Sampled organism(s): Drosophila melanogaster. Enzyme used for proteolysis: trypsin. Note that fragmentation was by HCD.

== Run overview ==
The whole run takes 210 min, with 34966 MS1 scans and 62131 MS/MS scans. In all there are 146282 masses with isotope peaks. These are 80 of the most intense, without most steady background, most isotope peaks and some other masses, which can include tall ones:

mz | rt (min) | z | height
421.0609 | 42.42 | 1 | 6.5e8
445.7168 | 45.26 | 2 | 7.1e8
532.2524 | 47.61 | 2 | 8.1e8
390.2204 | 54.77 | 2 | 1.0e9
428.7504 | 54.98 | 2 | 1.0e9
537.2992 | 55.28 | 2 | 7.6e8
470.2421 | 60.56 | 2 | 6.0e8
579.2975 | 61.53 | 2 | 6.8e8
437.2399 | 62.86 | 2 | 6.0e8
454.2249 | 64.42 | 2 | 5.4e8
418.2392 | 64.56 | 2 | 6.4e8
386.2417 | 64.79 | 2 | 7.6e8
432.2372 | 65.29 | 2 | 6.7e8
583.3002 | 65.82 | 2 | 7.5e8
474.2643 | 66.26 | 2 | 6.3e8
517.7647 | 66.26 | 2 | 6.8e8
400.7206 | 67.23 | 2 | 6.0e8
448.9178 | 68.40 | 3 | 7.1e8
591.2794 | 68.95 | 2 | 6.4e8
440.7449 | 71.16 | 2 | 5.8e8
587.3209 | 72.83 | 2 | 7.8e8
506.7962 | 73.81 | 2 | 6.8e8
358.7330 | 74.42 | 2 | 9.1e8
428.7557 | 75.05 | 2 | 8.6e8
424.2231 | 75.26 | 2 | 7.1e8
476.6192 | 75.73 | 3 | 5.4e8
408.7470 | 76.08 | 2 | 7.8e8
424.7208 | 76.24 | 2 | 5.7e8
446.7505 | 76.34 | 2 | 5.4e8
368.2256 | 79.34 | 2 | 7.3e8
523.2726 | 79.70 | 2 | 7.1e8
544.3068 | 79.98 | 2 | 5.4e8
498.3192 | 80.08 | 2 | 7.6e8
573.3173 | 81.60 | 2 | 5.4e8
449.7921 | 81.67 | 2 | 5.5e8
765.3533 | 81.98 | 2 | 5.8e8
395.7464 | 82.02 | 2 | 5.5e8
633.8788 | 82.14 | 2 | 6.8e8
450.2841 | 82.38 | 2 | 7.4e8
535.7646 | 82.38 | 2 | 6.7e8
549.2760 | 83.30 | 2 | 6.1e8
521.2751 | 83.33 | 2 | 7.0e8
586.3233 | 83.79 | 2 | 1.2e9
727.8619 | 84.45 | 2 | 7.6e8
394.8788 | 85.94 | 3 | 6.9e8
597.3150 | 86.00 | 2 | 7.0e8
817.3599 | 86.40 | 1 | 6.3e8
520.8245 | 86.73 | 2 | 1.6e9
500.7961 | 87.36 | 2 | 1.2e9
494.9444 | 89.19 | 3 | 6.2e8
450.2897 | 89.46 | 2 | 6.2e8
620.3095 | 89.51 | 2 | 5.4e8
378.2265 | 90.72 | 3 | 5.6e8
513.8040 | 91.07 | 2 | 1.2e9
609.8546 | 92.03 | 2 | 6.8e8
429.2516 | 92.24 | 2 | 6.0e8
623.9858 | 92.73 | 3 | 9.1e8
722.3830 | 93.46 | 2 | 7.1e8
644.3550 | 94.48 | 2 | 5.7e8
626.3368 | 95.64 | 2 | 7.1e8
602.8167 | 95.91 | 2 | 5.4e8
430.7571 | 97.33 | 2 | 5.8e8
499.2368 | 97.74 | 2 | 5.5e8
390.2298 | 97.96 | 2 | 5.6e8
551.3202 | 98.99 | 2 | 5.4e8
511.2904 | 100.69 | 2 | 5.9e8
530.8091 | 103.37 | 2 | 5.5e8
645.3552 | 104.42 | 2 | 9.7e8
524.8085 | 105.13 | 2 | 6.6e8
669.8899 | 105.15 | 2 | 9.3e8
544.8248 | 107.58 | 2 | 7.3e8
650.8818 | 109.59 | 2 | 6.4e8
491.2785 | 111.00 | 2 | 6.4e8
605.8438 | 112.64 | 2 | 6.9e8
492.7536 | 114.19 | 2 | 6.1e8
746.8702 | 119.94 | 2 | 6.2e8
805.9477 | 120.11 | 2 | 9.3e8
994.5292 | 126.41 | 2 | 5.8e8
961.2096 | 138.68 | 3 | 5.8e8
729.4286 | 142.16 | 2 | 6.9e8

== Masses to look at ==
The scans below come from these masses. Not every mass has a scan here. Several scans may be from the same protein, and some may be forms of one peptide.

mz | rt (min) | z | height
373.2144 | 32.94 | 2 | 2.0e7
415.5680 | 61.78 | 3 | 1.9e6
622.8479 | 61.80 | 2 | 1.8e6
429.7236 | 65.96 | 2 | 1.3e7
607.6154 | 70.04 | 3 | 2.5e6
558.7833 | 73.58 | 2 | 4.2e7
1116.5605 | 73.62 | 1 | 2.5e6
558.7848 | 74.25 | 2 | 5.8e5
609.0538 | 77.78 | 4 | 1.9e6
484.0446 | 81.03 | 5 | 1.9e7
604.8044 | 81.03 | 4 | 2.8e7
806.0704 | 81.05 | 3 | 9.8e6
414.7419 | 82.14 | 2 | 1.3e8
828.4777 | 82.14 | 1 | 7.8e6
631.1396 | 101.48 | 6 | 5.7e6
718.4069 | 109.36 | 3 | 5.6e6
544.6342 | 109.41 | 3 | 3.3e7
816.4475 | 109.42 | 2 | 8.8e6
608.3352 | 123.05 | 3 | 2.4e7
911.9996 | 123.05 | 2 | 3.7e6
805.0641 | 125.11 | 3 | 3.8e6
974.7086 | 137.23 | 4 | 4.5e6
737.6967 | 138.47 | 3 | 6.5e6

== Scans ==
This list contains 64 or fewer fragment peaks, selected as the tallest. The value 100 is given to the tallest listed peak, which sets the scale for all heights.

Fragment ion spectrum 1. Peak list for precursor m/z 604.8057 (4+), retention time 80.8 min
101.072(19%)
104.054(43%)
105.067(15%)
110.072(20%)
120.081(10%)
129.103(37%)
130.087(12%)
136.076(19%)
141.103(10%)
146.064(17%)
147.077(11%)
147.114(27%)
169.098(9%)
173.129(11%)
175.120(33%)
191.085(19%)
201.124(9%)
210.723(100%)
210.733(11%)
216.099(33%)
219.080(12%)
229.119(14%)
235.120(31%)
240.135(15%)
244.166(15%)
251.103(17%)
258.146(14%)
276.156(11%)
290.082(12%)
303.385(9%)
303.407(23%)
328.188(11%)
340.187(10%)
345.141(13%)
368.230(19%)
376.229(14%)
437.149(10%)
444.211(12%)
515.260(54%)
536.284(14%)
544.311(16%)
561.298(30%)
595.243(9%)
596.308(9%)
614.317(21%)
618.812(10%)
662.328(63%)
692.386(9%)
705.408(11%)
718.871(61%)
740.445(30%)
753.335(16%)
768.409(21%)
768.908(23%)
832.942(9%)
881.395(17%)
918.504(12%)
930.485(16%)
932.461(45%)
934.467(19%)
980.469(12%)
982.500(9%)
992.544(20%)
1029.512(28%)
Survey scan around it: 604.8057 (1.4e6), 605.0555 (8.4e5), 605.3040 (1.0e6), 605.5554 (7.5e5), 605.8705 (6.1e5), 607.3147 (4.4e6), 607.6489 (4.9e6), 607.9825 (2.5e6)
Interpreted peaks:
m/z 101.072: Imm-Q
m/z 104.054: Imm-M
m/z 110.072: Imm-H
m/z 136.076: Imm-Y
m/z 175.120: y1
m/z 191.085: a2
m/z 219.080: b2
m/z 536.284: y4
m/z 561.298: y8++
m/z 618.812: y9++
m/z 662.328: y10++
m/z 692.386: y5
m/z 718.871: y11++
m/z 753.335: b7
m/z 768.409: y12++
m/z 768.908: y12++ M+1
m/z 881.395: b8
m/z 980.469: b9
m/z 982.500: y16++
Best candidate: MSPHTQAQVISDKWDRPYTR - firm, 99%

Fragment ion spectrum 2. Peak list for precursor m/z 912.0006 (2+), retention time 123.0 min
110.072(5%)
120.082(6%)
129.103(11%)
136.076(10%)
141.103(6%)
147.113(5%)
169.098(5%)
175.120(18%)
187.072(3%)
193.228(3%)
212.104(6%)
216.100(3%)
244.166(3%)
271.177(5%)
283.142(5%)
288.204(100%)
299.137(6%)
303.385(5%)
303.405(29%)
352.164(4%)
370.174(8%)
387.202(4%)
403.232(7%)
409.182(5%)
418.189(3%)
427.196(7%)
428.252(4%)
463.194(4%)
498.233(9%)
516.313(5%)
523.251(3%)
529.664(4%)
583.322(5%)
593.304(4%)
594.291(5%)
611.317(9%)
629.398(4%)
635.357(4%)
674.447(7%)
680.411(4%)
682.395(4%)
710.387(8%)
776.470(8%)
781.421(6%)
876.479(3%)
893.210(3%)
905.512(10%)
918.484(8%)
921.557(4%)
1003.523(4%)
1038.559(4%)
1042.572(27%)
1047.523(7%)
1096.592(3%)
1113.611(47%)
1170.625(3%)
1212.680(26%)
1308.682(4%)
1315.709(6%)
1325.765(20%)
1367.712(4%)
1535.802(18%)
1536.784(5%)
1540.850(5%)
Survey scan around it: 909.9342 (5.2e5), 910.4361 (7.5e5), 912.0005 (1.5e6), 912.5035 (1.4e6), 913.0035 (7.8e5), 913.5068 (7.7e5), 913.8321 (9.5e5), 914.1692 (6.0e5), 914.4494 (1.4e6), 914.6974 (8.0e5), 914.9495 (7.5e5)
Interpreted peaks:
m/z 110.072: Imm-H
m/z 120.082: Imm-F
m/z 141.103: a2
m/z 169.098: b2
m/z 175.120: y1
m/z 212.104: internal-PN
m/z 216.100: internal-SQ
m/z 271.177: y2-NH3
m/z 283.142: b3
m/z 288.204: y2
m/z 299.137: internal-PNS
m/z 352.164: b4-H2O
m/z 370.174: b4
m/z 403.232: y3
m/z 427.196: internal-PNSQ
m/z 428.252: internal-SQLV
m/z 498.233: b5
m/z 516.313: y4
m/z 583.322: a6
m/z 593.304: b6-H2O
m/z 594.291: b6-NH3
m/z 611.317: b6
m/z 629.398: y5
m/z 682.395: a7
m/z 710.387: b7
m/z 776.470: y6
m/z 781.421: b8
m/z 876.479: y15++
m/z 905.512: y7
m/z 918.484: b9
m/z 1042.572: y8
m/z 1047.523: b10
m/z 1096.592: y9-NH3
m/z 1113.611: y9
m/z 1212.680: y10
m/z 1325.765: y11
m/z 1535.802: b14
m/z 1540.850: y13
Best candidate: APNSQLVAHEFILDIR - firm, 99%

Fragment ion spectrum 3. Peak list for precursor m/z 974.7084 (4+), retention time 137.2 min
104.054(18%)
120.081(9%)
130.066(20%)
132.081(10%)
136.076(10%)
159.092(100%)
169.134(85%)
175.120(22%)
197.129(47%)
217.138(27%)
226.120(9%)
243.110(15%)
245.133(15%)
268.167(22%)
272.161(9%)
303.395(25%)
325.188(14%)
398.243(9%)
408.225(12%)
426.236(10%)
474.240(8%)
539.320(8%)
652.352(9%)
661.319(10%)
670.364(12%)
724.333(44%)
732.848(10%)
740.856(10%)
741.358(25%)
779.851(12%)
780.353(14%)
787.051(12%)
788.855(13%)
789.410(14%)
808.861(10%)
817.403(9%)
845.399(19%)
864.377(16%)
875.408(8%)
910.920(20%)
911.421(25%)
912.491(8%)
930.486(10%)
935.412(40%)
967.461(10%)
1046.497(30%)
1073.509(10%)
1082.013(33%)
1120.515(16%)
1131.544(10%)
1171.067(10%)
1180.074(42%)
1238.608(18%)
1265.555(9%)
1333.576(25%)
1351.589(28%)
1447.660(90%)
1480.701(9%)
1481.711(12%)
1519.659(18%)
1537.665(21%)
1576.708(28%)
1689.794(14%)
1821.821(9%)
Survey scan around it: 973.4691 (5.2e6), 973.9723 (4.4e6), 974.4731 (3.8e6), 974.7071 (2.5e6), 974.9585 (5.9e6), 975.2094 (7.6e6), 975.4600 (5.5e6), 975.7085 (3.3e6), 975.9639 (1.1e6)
Interpreted peaks:
m/z 104.054: Imm-M
m/z 120.081: Imm-F
m/z 136.076: Imm-Y
m/z 159.092: Imm-W
m/z 169.134: internal-PV-CO
m/z 175.120: y1
m/z 197.129: internal-PV
m/z 217.138: a2
m/z 245.133: b2
m/z 268.167: internal-PVA
m/z 272.161: internal-GTL
m/z 325.188: internal-PVAG
m/z 426.236: internal-PVAGT
m/z 539.320: internal-PVAGTL
m/z 661.319: y5
m/z 724.333: y12++
m/z 779.851: y13-H2O++
m/z 780.353: y13-H2O++ M+1
m/z 787.051: y21+++
m/z 788.855: y13++
m/z 789.410: y6
m/z 808.861: b14-H2O++
m/z 845.399: y14++
m/z 864.377: b7
m/z 910.920: y15++
m/z 911.421: y15++ M+1
m/z 935.412: b8
m/z 967.461: y16++
m/z 1046.497: y18++
m/z 1073.509: y19-NH3++
m/z 1082.013: y19++
m/z 1120.515: y9
m/z 1131.544: y20++
m/z 1171.067: y21-H2O++
m/z 1180.074: y21++
m/z 1333.576: b12-H2O
m/z 1351.589: b12
m/z 1447.660: y12
m/z 1519.659: b13-H2O
m/z 1537.665: b13
m/z 1576.708: y13
m/z 1689.794: y14
Best candidate: LMDYGFHAPTMSWPVAGTLMIEPTESEDKEELDR - firm, 99%

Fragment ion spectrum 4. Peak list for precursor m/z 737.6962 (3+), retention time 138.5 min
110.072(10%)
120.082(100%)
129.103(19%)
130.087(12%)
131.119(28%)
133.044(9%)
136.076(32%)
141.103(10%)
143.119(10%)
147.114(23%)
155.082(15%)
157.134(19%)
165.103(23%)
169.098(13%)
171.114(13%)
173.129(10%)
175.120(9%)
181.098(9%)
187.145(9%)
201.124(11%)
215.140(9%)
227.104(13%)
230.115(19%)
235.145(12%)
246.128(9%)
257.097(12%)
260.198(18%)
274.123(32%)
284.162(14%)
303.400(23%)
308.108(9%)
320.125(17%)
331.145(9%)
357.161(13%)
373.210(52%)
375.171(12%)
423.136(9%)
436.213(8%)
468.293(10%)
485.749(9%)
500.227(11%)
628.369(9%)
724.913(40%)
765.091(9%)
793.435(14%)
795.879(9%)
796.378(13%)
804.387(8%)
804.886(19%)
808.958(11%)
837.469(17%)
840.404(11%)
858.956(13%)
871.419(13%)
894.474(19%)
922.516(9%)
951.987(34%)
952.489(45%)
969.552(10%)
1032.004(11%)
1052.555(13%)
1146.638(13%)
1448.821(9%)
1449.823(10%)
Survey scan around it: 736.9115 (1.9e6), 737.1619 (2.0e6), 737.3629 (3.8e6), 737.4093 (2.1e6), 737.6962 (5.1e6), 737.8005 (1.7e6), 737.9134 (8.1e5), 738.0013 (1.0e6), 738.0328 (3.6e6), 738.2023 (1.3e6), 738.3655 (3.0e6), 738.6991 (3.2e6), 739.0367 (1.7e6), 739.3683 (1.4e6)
Interpreted peaks:
m/z 120.082: Imm-F
m/z 133.044: Imm-C(cam)
m/z 175.120: y1
m/z 308.108: b2
m/z 423.136: b3
m/z 485.749: y9-NH3++
m/z 793.435: y14++
m/z 858.956: y15++
m/z 894.474: y16++
m/z 951.987: y17++
m/z 952.489: y17++ M+1
m/z 1032.004: y18++
Best candidate: FC[Carbamidomethyl]DAMISIREEIAEIEAGR selected as M+1 - good, 90%

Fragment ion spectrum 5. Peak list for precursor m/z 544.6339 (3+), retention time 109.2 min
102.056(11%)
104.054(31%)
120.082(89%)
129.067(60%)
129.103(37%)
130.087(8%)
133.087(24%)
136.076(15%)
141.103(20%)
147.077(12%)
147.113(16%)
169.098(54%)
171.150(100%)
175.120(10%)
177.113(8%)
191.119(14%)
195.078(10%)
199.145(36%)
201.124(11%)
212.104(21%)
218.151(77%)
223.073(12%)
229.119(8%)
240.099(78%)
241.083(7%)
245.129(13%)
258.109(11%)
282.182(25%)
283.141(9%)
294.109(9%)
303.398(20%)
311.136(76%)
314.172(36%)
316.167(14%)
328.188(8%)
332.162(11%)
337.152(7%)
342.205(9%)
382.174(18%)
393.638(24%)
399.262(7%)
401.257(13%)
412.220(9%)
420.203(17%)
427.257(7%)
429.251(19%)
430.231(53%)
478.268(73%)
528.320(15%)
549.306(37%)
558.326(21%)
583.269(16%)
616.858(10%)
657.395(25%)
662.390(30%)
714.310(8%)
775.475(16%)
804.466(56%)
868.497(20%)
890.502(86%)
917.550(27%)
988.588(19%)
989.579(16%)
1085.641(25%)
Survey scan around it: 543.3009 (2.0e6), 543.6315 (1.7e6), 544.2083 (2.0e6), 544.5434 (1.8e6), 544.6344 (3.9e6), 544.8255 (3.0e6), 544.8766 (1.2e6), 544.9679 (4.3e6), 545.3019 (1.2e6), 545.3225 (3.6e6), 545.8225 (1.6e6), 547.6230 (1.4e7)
Interpreted peaks:
m/z 102.056: a1
m/z 120.082: Imm-F
m/z 129.103: y1-H2O
m/z 130.087: y1-NH3
m/z 147.113: y1
m/z 201.124: y2-NH3
m/z 218.151: y2
m/z 240.099: b2-H2O
m/z 241.083: b2-NH3
m/z 258.109: b2
m/z 282.182: internal-PAI
m/z 311.136: b3-H2O
m/z 316.167: internal-AFP
m/z 382.174: b4-H2O
m/z 412.220: y4-H2O
m/z 429.251: internal-FPAI
m/z 430.231: y4
m/z 528.320: internal-PAIFV
m/z 558.326: y5
m/z 616.858: y11++
m/z 657.395: y6
m/z 804.466: y7
m/z 917.550: y8
m/z 988.588: y9
m/z 1085.641: y10
Best candidate: EQAAFPAIFVKPDAK - firm, 99%
Probably co-isolated: VVDLLAPYAK (2+), giving b2 199.145, b3 314.172, b4 427.257, y4 478.268, y5 549.306, y6 662.390, y7 775.475, y8 890.502

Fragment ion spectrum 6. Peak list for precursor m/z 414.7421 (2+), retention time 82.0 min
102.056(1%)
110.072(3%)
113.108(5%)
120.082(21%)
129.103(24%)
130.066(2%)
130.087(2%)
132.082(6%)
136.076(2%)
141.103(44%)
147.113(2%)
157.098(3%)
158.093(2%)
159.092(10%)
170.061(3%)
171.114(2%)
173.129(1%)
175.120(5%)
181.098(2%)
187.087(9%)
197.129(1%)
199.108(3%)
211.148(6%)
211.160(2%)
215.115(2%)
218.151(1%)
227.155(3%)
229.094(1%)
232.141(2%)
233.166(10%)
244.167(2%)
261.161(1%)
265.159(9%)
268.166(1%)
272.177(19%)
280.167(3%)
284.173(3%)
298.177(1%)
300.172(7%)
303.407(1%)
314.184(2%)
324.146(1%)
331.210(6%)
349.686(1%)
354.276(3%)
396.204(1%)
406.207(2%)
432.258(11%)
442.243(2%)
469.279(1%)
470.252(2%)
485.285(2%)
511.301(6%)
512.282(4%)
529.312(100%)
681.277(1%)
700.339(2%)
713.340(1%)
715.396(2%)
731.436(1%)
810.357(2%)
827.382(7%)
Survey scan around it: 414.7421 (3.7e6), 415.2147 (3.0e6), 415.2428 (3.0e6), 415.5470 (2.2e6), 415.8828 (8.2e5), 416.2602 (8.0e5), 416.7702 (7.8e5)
Interpreted peaks:
m/z 129.103: internal-VG-CO
m/z 157.098: internal-VG
m/z 158.093: y1-NH3
m/z 159.092: Imm-W
m/z 171.114: internal-PT-CO
m/z 175.120: y1
m/z 181.098: internal-PT-H2O
m/z 199.108: internal-PT
m/z 215.115: y2-NH3
m/z 232.141: y2
m/z 265.159: y5++
m/z 272.177: a2
m/z 280.167: internal-PTV-H2O
m/z 298.177: internal-PTV
m/z 300.172: b2
m/z 314.184: y3-NH3
m/z 331.210: y3
m/z 349.686: y6-NH3++
m/z 432.258: y4
m/z 511.301: y5-H2O
m/z 512.282: y5-NH3
m/z 529.312: y5
m/z 715.396: y6
Best candidate: IWPTVGR - firm, 99%

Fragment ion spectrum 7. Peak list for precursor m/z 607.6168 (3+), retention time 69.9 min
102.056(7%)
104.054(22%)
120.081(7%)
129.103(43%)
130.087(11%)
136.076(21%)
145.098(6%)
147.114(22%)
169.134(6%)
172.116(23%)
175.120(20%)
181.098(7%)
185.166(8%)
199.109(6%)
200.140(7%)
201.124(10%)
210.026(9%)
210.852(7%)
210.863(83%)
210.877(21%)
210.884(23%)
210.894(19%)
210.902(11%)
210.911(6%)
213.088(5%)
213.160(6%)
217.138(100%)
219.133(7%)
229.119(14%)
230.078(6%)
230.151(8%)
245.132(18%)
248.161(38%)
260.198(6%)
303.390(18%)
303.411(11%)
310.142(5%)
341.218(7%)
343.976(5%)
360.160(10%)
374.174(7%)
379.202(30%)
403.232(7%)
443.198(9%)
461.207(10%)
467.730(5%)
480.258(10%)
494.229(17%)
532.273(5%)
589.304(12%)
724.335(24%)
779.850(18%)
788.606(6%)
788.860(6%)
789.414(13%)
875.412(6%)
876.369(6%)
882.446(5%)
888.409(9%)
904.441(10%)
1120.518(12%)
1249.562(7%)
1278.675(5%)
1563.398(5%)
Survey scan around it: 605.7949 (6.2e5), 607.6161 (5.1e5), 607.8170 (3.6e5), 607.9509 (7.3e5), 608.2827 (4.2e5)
Against scan 3, the neutral mass is about 2074.98 Da lighter. Shared peaks include scan 3's y1, y6, y9, y12++ and y13++.
Interpreted peaks:
m/z 102.056: Imm-E
m/z 104.054: Imm-M
m/z 175.120: y1
m/z 217.138: a2
m/z 245.132: b2
m/z 374.174: b3
m/z 403.232: y3
m/z 532.273: y4
m/z 724.335: y12++
m/z 779.850: y13-H2O++
m/z 788.860: y13++
m/z 789.414: y6
m/z 904.441: y7
m/z 1120.518: y9
m/z 1249.562: y10
Best candidate: MIEPTESEDKEELDR - firm, 99%

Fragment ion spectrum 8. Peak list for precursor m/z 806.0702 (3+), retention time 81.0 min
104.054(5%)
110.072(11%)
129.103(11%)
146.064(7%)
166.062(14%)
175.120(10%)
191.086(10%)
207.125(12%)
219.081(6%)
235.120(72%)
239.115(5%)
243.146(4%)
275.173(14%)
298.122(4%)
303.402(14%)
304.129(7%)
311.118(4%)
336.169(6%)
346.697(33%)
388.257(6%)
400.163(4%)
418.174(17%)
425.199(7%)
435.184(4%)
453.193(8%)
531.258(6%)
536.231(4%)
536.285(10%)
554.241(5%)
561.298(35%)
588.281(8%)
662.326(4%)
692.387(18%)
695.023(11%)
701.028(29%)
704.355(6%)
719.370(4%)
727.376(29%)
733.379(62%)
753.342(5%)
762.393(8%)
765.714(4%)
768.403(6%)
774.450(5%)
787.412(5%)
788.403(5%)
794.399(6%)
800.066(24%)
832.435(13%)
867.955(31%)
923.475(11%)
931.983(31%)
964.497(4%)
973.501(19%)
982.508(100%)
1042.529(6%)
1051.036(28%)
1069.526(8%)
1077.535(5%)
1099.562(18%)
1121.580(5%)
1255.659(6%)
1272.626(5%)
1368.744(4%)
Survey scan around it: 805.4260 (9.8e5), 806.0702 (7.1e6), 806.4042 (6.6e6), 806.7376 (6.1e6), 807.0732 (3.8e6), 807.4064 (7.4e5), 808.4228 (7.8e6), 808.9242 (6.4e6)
The same neutral mass as scan 1, at another charge and at about the same time. Shared peaks include scan 1's b7, y1, y4, y5, y8++, y10++, y12++ and y16++.
Interpreted peaks:
m/z 104.054: Imm-M
m/z 110.072: Imm-H
m/z 175.120: y1
m/z 191.086: a2
m/z 207.125: internal-PH-CO
m/z 219.081: b2
m/z 235.120: internal-PH
m/z 239.115: internal-HT
m/z 298.122: b3-H2O
m/z 336.169: internal-PHT
m/z 346.697: y5++
m/z 425.199: a4
m/z 435.184: b4-H2O
m/z 453.193: b4
m/z 536.231: b5-H2O
m/z 536.285: y4
m/z 554.241: b5
m/z 561.298: y8++
m/z 662.326: y10++
m/z 692.387: y5
m/z 701.028: y17+++
m/z 733.379: y18+++
m/z 753.342: b7
m/z 762.393: y19+++
m/z 768.403: y12++
m/z 800.066: precursor-H2O+++
m/z 832.435: y13++
m/z 867.955: y14++
m/z 923.475: y15-NH3++
m/z 931.983: y15++
m/z 973.501: y16-H2O++
m/z 982.508: y16++
m/z 1042.529: y17-NH3++
m/z 1051.036: y17++
m/z 1099.562: y18++
m/z 1121.580: y8
Best candidate: MSPHTQAQVISDKWDRPYTR - firm, 99%

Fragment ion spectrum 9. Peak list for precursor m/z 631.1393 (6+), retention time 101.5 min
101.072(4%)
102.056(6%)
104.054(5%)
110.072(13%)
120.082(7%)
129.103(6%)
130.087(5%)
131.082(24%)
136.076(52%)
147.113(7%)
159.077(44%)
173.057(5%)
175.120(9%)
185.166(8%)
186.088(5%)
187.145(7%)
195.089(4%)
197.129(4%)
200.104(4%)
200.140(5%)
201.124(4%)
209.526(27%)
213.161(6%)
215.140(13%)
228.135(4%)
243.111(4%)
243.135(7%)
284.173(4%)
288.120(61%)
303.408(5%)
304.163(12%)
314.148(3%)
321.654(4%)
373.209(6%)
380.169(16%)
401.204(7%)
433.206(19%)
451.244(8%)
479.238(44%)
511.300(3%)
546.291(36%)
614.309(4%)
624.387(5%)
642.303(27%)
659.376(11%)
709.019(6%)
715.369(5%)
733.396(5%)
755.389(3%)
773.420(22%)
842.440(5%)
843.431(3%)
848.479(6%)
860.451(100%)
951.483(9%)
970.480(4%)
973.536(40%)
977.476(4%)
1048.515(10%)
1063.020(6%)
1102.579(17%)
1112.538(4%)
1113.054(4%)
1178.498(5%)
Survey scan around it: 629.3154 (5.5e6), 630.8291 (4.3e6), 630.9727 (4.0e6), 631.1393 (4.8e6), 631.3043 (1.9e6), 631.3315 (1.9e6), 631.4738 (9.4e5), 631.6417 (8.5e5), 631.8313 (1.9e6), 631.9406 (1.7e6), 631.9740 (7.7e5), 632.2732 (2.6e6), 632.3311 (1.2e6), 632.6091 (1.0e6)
Interpreted peaks:
m/z 101.072: Imm-Q
m/z 104.054: Imm-M
m/z 110.072: Imm-H
m/z 129.103: y1-H2O
m/z 130.087: y1-NH3
m/z 136.076: Imm-Y
m/z 147.113: y1
m/z 195.089: b2
m/z 243.111: internal-GGQ
m/z 284.173: y2
m/z 314.148: internal-NAQ
m/z 321.654: b6++
m/z 380.169: b4
m/z 451.244: a5
m/z 479.238: b5
m/z 511.300: y4
m/z 614.309: a6
m/z 624.387: y5
m/z 642.303: b6
m/z 709.019: y19+++
m/z 755.389: b7
m/z 848.479: y7
m/z 1063.020: y19++
Best candidate: HGGQVYLDGANMNAQVGLC[Carbamidomethyl]RPGDYGSDVSHLNLHK selected as M+2 - fair, 75%; else HGGQVYLDGANMN[Deamidated]AQVGLC[Carbamidomethyl]RPGDYGSDVSHLNLHK selected as M+1 - speculative, 5%; else HGGQVYLDGAN[Deamidated]MNAQVGLC[Carbamidomethyl]RPGDYGSDVSHLNLHK selected as M+1 - speculative, 5%
Either deamidation, or the instrument picked a heavier isotope.

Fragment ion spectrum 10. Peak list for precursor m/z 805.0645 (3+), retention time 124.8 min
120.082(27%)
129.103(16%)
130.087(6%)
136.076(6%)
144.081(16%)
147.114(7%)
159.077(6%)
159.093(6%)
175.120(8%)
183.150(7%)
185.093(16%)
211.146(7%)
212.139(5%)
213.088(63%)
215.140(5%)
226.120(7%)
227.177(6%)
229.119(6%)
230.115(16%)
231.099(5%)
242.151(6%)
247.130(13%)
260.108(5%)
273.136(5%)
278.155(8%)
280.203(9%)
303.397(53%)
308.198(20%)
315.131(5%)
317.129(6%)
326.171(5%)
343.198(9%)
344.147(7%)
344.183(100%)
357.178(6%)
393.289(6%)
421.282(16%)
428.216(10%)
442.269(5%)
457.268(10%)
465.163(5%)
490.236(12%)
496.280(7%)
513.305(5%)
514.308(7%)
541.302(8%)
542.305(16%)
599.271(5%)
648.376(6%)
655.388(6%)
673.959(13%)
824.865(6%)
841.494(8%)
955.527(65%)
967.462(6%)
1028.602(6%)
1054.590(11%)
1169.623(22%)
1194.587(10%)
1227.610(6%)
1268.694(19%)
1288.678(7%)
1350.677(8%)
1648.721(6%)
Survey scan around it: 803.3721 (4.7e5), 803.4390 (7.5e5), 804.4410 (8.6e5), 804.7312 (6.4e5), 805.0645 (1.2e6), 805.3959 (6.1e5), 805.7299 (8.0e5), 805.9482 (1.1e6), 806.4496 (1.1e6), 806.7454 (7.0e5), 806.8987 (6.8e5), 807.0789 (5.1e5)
Interpreted peaks:
m/z 136.076: Imm-Y
m/z 229.119: b2
m/z 247.130: y2
m/z 308.198: internal-PPI
m/z 326.171: y3-H2O
m/z 344.147: b3
m/z 344.183: y3
m/z 421.282: internal-PPIL
m/z 457.268: y4
m/z 465.163: internal-DDAY
m/z 824.865: b14++
m/z 1227.610: b11
m/z 1648.721: b14
Best candidate: IDDAYGDKHLVC[Carbamidomethyl]TC[Carbamidomethyl]PPILPDL selected as M+1 - good, 90%

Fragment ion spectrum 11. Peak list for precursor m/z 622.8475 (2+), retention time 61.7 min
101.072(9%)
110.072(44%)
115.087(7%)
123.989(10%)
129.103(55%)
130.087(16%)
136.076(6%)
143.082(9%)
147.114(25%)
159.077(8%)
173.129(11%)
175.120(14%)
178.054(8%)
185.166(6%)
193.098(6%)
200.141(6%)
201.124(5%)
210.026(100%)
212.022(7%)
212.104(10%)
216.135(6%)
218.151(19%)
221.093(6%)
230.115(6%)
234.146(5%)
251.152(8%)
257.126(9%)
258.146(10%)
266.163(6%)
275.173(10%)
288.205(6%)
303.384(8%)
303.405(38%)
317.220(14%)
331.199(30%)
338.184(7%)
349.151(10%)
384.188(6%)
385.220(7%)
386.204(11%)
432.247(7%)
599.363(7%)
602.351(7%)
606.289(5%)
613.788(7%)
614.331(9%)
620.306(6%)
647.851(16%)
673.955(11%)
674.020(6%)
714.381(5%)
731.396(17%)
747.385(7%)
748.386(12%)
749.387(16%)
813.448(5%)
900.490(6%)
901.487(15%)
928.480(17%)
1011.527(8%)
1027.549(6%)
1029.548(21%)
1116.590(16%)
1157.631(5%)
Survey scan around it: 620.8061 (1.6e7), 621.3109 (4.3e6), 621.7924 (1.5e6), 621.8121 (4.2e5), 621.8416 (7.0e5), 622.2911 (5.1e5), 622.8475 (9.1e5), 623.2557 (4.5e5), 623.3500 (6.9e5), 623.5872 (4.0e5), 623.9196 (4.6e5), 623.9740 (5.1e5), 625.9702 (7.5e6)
Interpreted peaks:
m/z 129.103: y1-H2O
m/z 130.087: y1-NH3
m/z 147.114: y1
m/z 200.141: y2-H2O
m/z 201.124: y2-NH3
m/z 216.135: b2
m/z 218.151: y2
m/z 317.220: y3
m/z 384.188: b4-NH3
m/z 386.204: internal-SANI
m/z 432.247: y4
m/z 602.351: y6
m/z 614.331: precursor-NH3++
m/z 714.381: b7
m/z 731.396: y7
m/z 813.448: b8
m/z 928.480: b9
m/z 1027.549: b10
m/z 1116.590: y11
Best candidate: KSANIEAVDVAK - firm, 99%

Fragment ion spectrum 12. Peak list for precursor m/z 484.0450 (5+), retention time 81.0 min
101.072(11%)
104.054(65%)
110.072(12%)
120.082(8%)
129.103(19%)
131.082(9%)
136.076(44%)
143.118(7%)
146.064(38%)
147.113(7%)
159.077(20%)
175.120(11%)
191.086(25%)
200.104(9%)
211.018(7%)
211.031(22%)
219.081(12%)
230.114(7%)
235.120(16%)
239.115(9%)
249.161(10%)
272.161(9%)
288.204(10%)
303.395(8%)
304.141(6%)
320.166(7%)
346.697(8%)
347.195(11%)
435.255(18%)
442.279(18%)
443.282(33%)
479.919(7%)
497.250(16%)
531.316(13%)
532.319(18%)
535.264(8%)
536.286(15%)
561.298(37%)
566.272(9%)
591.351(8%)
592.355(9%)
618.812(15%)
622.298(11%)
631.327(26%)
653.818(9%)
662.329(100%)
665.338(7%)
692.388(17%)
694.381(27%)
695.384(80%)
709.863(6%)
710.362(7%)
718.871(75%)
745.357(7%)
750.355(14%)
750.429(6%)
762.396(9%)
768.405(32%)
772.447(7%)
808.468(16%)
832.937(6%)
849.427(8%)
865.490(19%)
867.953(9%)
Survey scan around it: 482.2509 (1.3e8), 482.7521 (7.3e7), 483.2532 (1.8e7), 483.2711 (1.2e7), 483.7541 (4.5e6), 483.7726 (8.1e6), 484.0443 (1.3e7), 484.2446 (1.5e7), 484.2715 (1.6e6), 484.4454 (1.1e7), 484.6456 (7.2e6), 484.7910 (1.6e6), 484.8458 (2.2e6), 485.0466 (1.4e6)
The same neutral mass as scan 8, in a different charge state and at about the same time. Recurring here: that scan's y4, y5, y5++, y8++, y10++, y12++, y14++ and y19+++.
Interpreted peaks:
m/z 101.072: Imm-Q
m/z 104.054: Imm-M
m/z 110.072: Imm-H
m/z 136.076: Imm-Y
m/z 175.120: y1
m/z 191.086: a2
m/z 200.104: internal-QA
m/z 219.081: b2
m/z 230.114: internal-TQ
m/z 235.120: internal-PH
m/z 239.115: internal-HT
m/z 346.697: y5++
m/z 497.250: y7++
m/z 535.264: internal-PHTQA
m/z 536.286: y4
m/z 561.298: y8++
m/z 618.812: y9++
m/z 653.818: y10-NH3++
m/z 662.329: y10++
m/z 692.388: y5
m/z 709.863: y11-H2O++
m/z 710.362: y11-NH3++
m/z 718.871: y11++
m/z 762.396: y19+++
m/z 768.405: y12++
m/z 867.953: y14++
Best candidate: MSPHTQAQVISDKWDRPYTR - firm, 99%

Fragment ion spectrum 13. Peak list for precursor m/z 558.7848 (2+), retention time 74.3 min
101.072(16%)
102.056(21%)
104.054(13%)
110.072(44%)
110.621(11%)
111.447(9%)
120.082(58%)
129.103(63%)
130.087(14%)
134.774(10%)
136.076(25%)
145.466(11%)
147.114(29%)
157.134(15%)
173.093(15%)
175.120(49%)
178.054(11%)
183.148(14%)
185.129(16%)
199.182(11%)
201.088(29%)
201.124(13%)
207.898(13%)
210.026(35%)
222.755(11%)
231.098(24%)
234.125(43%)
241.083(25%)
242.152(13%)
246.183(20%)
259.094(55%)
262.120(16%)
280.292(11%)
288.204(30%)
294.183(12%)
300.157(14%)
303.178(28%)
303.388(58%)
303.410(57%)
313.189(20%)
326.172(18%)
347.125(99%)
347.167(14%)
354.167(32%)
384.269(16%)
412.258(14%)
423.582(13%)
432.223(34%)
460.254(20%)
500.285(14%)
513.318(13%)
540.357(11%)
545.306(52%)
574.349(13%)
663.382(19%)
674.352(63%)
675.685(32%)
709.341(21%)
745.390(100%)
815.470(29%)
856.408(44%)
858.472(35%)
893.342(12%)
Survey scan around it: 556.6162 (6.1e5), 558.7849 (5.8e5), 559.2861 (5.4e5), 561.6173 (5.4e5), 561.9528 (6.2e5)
Interpreted peaks:
m/z 102.056: a1
m/z 175.120: y1
m/z 231.098: a2
m/z 241.083: b2-H2O
m/z 259.094: b2
m/z 303.178: y3
m/z 354.167: b3-H2O
m/z 432.223: y4
m/z 545.306: y5
m/z 674.352: y6
m/z 745.390: y7
m/z 858.472: y8
Best candidate: EEIAEIEAGR - firm, 99%

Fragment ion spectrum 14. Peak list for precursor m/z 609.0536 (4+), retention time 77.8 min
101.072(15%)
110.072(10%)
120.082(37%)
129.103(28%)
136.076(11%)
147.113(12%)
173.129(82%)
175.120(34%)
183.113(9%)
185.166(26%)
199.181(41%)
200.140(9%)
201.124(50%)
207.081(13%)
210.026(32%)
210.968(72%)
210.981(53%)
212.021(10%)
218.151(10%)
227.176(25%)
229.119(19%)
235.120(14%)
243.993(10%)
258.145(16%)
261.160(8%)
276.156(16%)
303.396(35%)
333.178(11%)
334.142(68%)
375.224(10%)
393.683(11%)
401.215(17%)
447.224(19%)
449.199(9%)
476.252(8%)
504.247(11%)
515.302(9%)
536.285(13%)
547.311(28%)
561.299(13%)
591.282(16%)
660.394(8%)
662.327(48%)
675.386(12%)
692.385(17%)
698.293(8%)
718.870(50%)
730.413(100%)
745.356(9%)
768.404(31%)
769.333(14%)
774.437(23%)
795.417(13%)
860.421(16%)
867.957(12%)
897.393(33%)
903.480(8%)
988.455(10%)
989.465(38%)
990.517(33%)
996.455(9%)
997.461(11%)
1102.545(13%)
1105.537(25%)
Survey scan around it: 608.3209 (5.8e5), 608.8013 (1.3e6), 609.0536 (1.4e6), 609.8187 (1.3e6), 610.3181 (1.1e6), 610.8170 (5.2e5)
Interpreted peaks:
m/z 101.072: Imm-Q
m/z 110.072: Imm-H
m/z 136.076: Imm-Y
m/z 175.120: y1
m/z 207.081: a2
m/z 449.199: b8++
m/z 536.285: y4
m/z 561.299: y8++
m/z 662.327: y10++
m/z 692.385: y5
m/z 698.293: b6
m/z 718.870: y11++
m/z 768.404: y12++
m/z 769.333: b7
m/z 867.957: y14++
m/z 897.393: b8
m/z 996.455: b9
m/z 997.461: b9 M+1
Best candidate: M[Oxidation]SPHTQAQVISDKWDRPYTR selected as M+1 - good, 95%

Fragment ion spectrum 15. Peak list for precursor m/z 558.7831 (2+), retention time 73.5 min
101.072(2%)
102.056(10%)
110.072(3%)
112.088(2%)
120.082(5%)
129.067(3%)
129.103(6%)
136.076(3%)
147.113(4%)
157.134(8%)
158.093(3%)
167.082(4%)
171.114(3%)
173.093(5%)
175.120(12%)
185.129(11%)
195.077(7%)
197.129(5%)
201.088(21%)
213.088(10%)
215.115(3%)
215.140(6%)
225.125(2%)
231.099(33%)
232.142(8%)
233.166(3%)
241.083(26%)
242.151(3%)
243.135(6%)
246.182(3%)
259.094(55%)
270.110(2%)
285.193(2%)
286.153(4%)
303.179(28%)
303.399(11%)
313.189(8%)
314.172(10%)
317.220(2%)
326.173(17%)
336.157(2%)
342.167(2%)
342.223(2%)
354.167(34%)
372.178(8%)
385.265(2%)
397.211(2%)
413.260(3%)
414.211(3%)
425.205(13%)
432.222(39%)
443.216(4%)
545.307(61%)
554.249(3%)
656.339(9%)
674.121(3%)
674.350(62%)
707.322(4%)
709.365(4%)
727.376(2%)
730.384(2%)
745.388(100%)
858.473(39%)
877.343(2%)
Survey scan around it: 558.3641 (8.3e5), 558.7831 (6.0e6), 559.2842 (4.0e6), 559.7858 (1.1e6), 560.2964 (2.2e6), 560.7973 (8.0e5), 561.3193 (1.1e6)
Same precursor as scan 13. The peaks in common include scan 13's b2, y1, y3, y4, y5, y6, y7 and y8.
Interpreted peaks:
m/z 101.072: internal-AG-CO
m/z 102.056: a1
m/z 112.088: Imm-R-NH3
m/z 129.067: internal-AG
m/z 157.134: internal-IA-CO
m/z 158.093: y1-NH3
m/z 173.093: internal-AE-CO
m/z 175.120: y1
m/z 185.129: internal-IA
m/z 201.088: internal-AE
m/z 215.115: y2-NH3
m/z 215.140: internal-EI-CO
m/z 225.125: internal-EI-H2O
m/z 231.099: a2
m/z 232.142: y2
m/z 241.083: b2-H2O
m/z 243.135: internal-EI
m/z 259.094: b2
m/z 286.153: y3-NH3
m/z 303.179: y3
m/z 314.172: internal-EIA
m/z 354.167: b3-H2O
m/z 372.178: b3
m/z 414.211: y4-H2O
m/z 425.205: b4-H2O
m/z 432.222: y4
m/z 443.216: b4
m/z 545.307: y5
m/z 554.249: b5-H2O
m/z 656.339: y6-H2O
m/z 674.350: y6
m/z 727.376: y7-H2O
m/z 745.388: y7
m/z 858.473: y8
Best candidate: EEIAEIEAGR - firm, 99%

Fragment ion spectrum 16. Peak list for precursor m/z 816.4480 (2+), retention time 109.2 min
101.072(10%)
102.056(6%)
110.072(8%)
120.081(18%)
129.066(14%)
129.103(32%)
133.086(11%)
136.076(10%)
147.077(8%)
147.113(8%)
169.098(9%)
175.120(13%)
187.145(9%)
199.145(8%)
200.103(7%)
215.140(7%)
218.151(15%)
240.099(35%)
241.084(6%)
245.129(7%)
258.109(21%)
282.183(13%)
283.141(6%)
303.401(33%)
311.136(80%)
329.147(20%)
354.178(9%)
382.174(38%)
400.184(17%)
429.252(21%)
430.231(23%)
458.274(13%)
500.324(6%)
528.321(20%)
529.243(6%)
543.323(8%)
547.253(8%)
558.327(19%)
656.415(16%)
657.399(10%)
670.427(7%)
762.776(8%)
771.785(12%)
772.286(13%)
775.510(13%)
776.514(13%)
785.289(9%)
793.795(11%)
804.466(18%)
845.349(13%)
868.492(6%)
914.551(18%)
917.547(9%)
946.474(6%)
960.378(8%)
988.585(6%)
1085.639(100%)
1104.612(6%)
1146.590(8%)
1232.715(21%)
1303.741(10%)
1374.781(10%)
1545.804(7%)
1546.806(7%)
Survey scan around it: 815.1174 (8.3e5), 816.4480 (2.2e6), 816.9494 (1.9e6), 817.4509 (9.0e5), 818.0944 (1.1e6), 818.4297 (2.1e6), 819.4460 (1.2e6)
Same neutral mass as scan 5, at another charge and at about the same time. Recurring here: that scan's y2, y4, y5, y6, y7, y8, y9 and y10.
Interpreted peaks:
m/z 101.072: Imm-Q
m/z 102.056: a1
m/z 120.081: Imm-F
m/z 129.103: y1-H2O
m/z 147.113: y1
m/z 169.098: internal-PA
m/z 200.103: internal-QA
m/z 218.151: y2
m/z 240.099: b2-H2O
m/z 241.084: b2-NH3
m/z 245.129: internal-FP
m/z 258.109: b2
m/z 282.183: internal-PAI
m/z 311.136: b3-H2O
m/z 329.147: b3
m/z 382.174: b4-H2O
m/z 400.184: b4
m/z 429.252: internal-FPAI
m/z 430.231: y4
m/z 528.321: internal-PAIFV
m/z 529.243: b5-H2O
m/z 543.323: y10++
m/z 547.253: b5
m/z 558.327: y5
m/z 656.415: internal-PAIFVK
m/z 657.399: y6
m/z 804.466: y7
m/z 917.547: y8
m/z 988.585: y9
m/z 1085.639: y10
m/z 1232.715: y11
m/z 1303.741: y12
m/z 1374.781: y13
Best candidate: EQAAFPAIFVKPDAK - firm, 99%

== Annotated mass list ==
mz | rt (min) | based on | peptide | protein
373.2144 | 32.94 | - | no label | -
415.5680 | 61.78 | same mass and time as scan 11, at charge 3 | KSANIEAVDVAK | Gldc
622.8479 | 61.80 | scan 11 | KSANIEAVDVAK | Gldc
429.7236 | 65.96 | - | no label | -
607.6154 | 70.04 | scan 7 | MIEPTESEDKEELDR | Gldc
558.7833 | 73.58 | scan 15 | EEIAEIEAGR | Gldc
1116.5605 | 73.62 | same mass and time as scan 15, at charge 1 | EEIAEIEAGR | Gldc
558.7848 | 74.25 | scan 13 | EEIAEIEAGR | Gldc
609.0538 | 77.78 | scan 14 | M[Oxidation]SPHTQAQVISDKWDRPYTR selected as M+1 | Gldc
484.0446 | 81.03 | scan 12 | MSPHTQAQVISDKWDRPYTR | Gldc
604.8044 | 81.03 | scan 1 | MSPHTQAQVISDKWDRPYTR | Gldc
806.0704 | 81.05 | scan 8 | MSPHTQAQVISDKWDRPYTR | Gldc
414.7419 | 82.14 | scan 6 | IWPTVGR | Gldc
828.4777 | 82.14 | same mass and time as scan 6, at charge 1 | IWPTVGR | Gldc
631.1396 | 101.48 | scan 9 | HGGQVYLDGANMNAQVGLC[Carbamidomethyl]RPGDYGSDVSHLNLHK selected as M+2 (uncertain) | Gldc
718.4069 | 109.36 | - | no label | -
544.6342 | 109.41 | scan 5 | EQAAFPAIFVKPDAK | Gldc
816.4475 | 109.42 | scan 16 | EQAAFPAIFVKPDAK | Gldc
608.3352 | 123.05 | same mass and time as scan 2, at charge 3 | APNSQLVAHEFILDIR | Gldc
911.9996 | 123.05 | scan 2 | APNSQLVAHEFILDIR | Gldc
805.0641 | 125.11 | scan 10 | IDDAYGDKHLVC[Carbamidomethyl]TC[Carbamidomethyl]PPILPDL selected as M+1 | Gldc
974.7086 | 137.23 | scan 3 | LMDYGFHAPTMSWPVAGTLMIEPTESEDKEELDR | Gldc
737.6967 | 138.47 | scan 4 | FC[Carbamidomethyl]DAMISIREEIAEIEAGR selected as M+1 | Gldc

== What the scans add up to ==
- Scans 1, 2, 3, 4, 5, 6, 7, 8, 9, 10, 11, 12, 13, 14, 15 and 16: 11 peptides of Glycine cleavage system P protein (Gldc, Q9VH09). These scans cover residues 696-730, 829-844, 848-859, 861-913 and 923-985 of its 985 residues.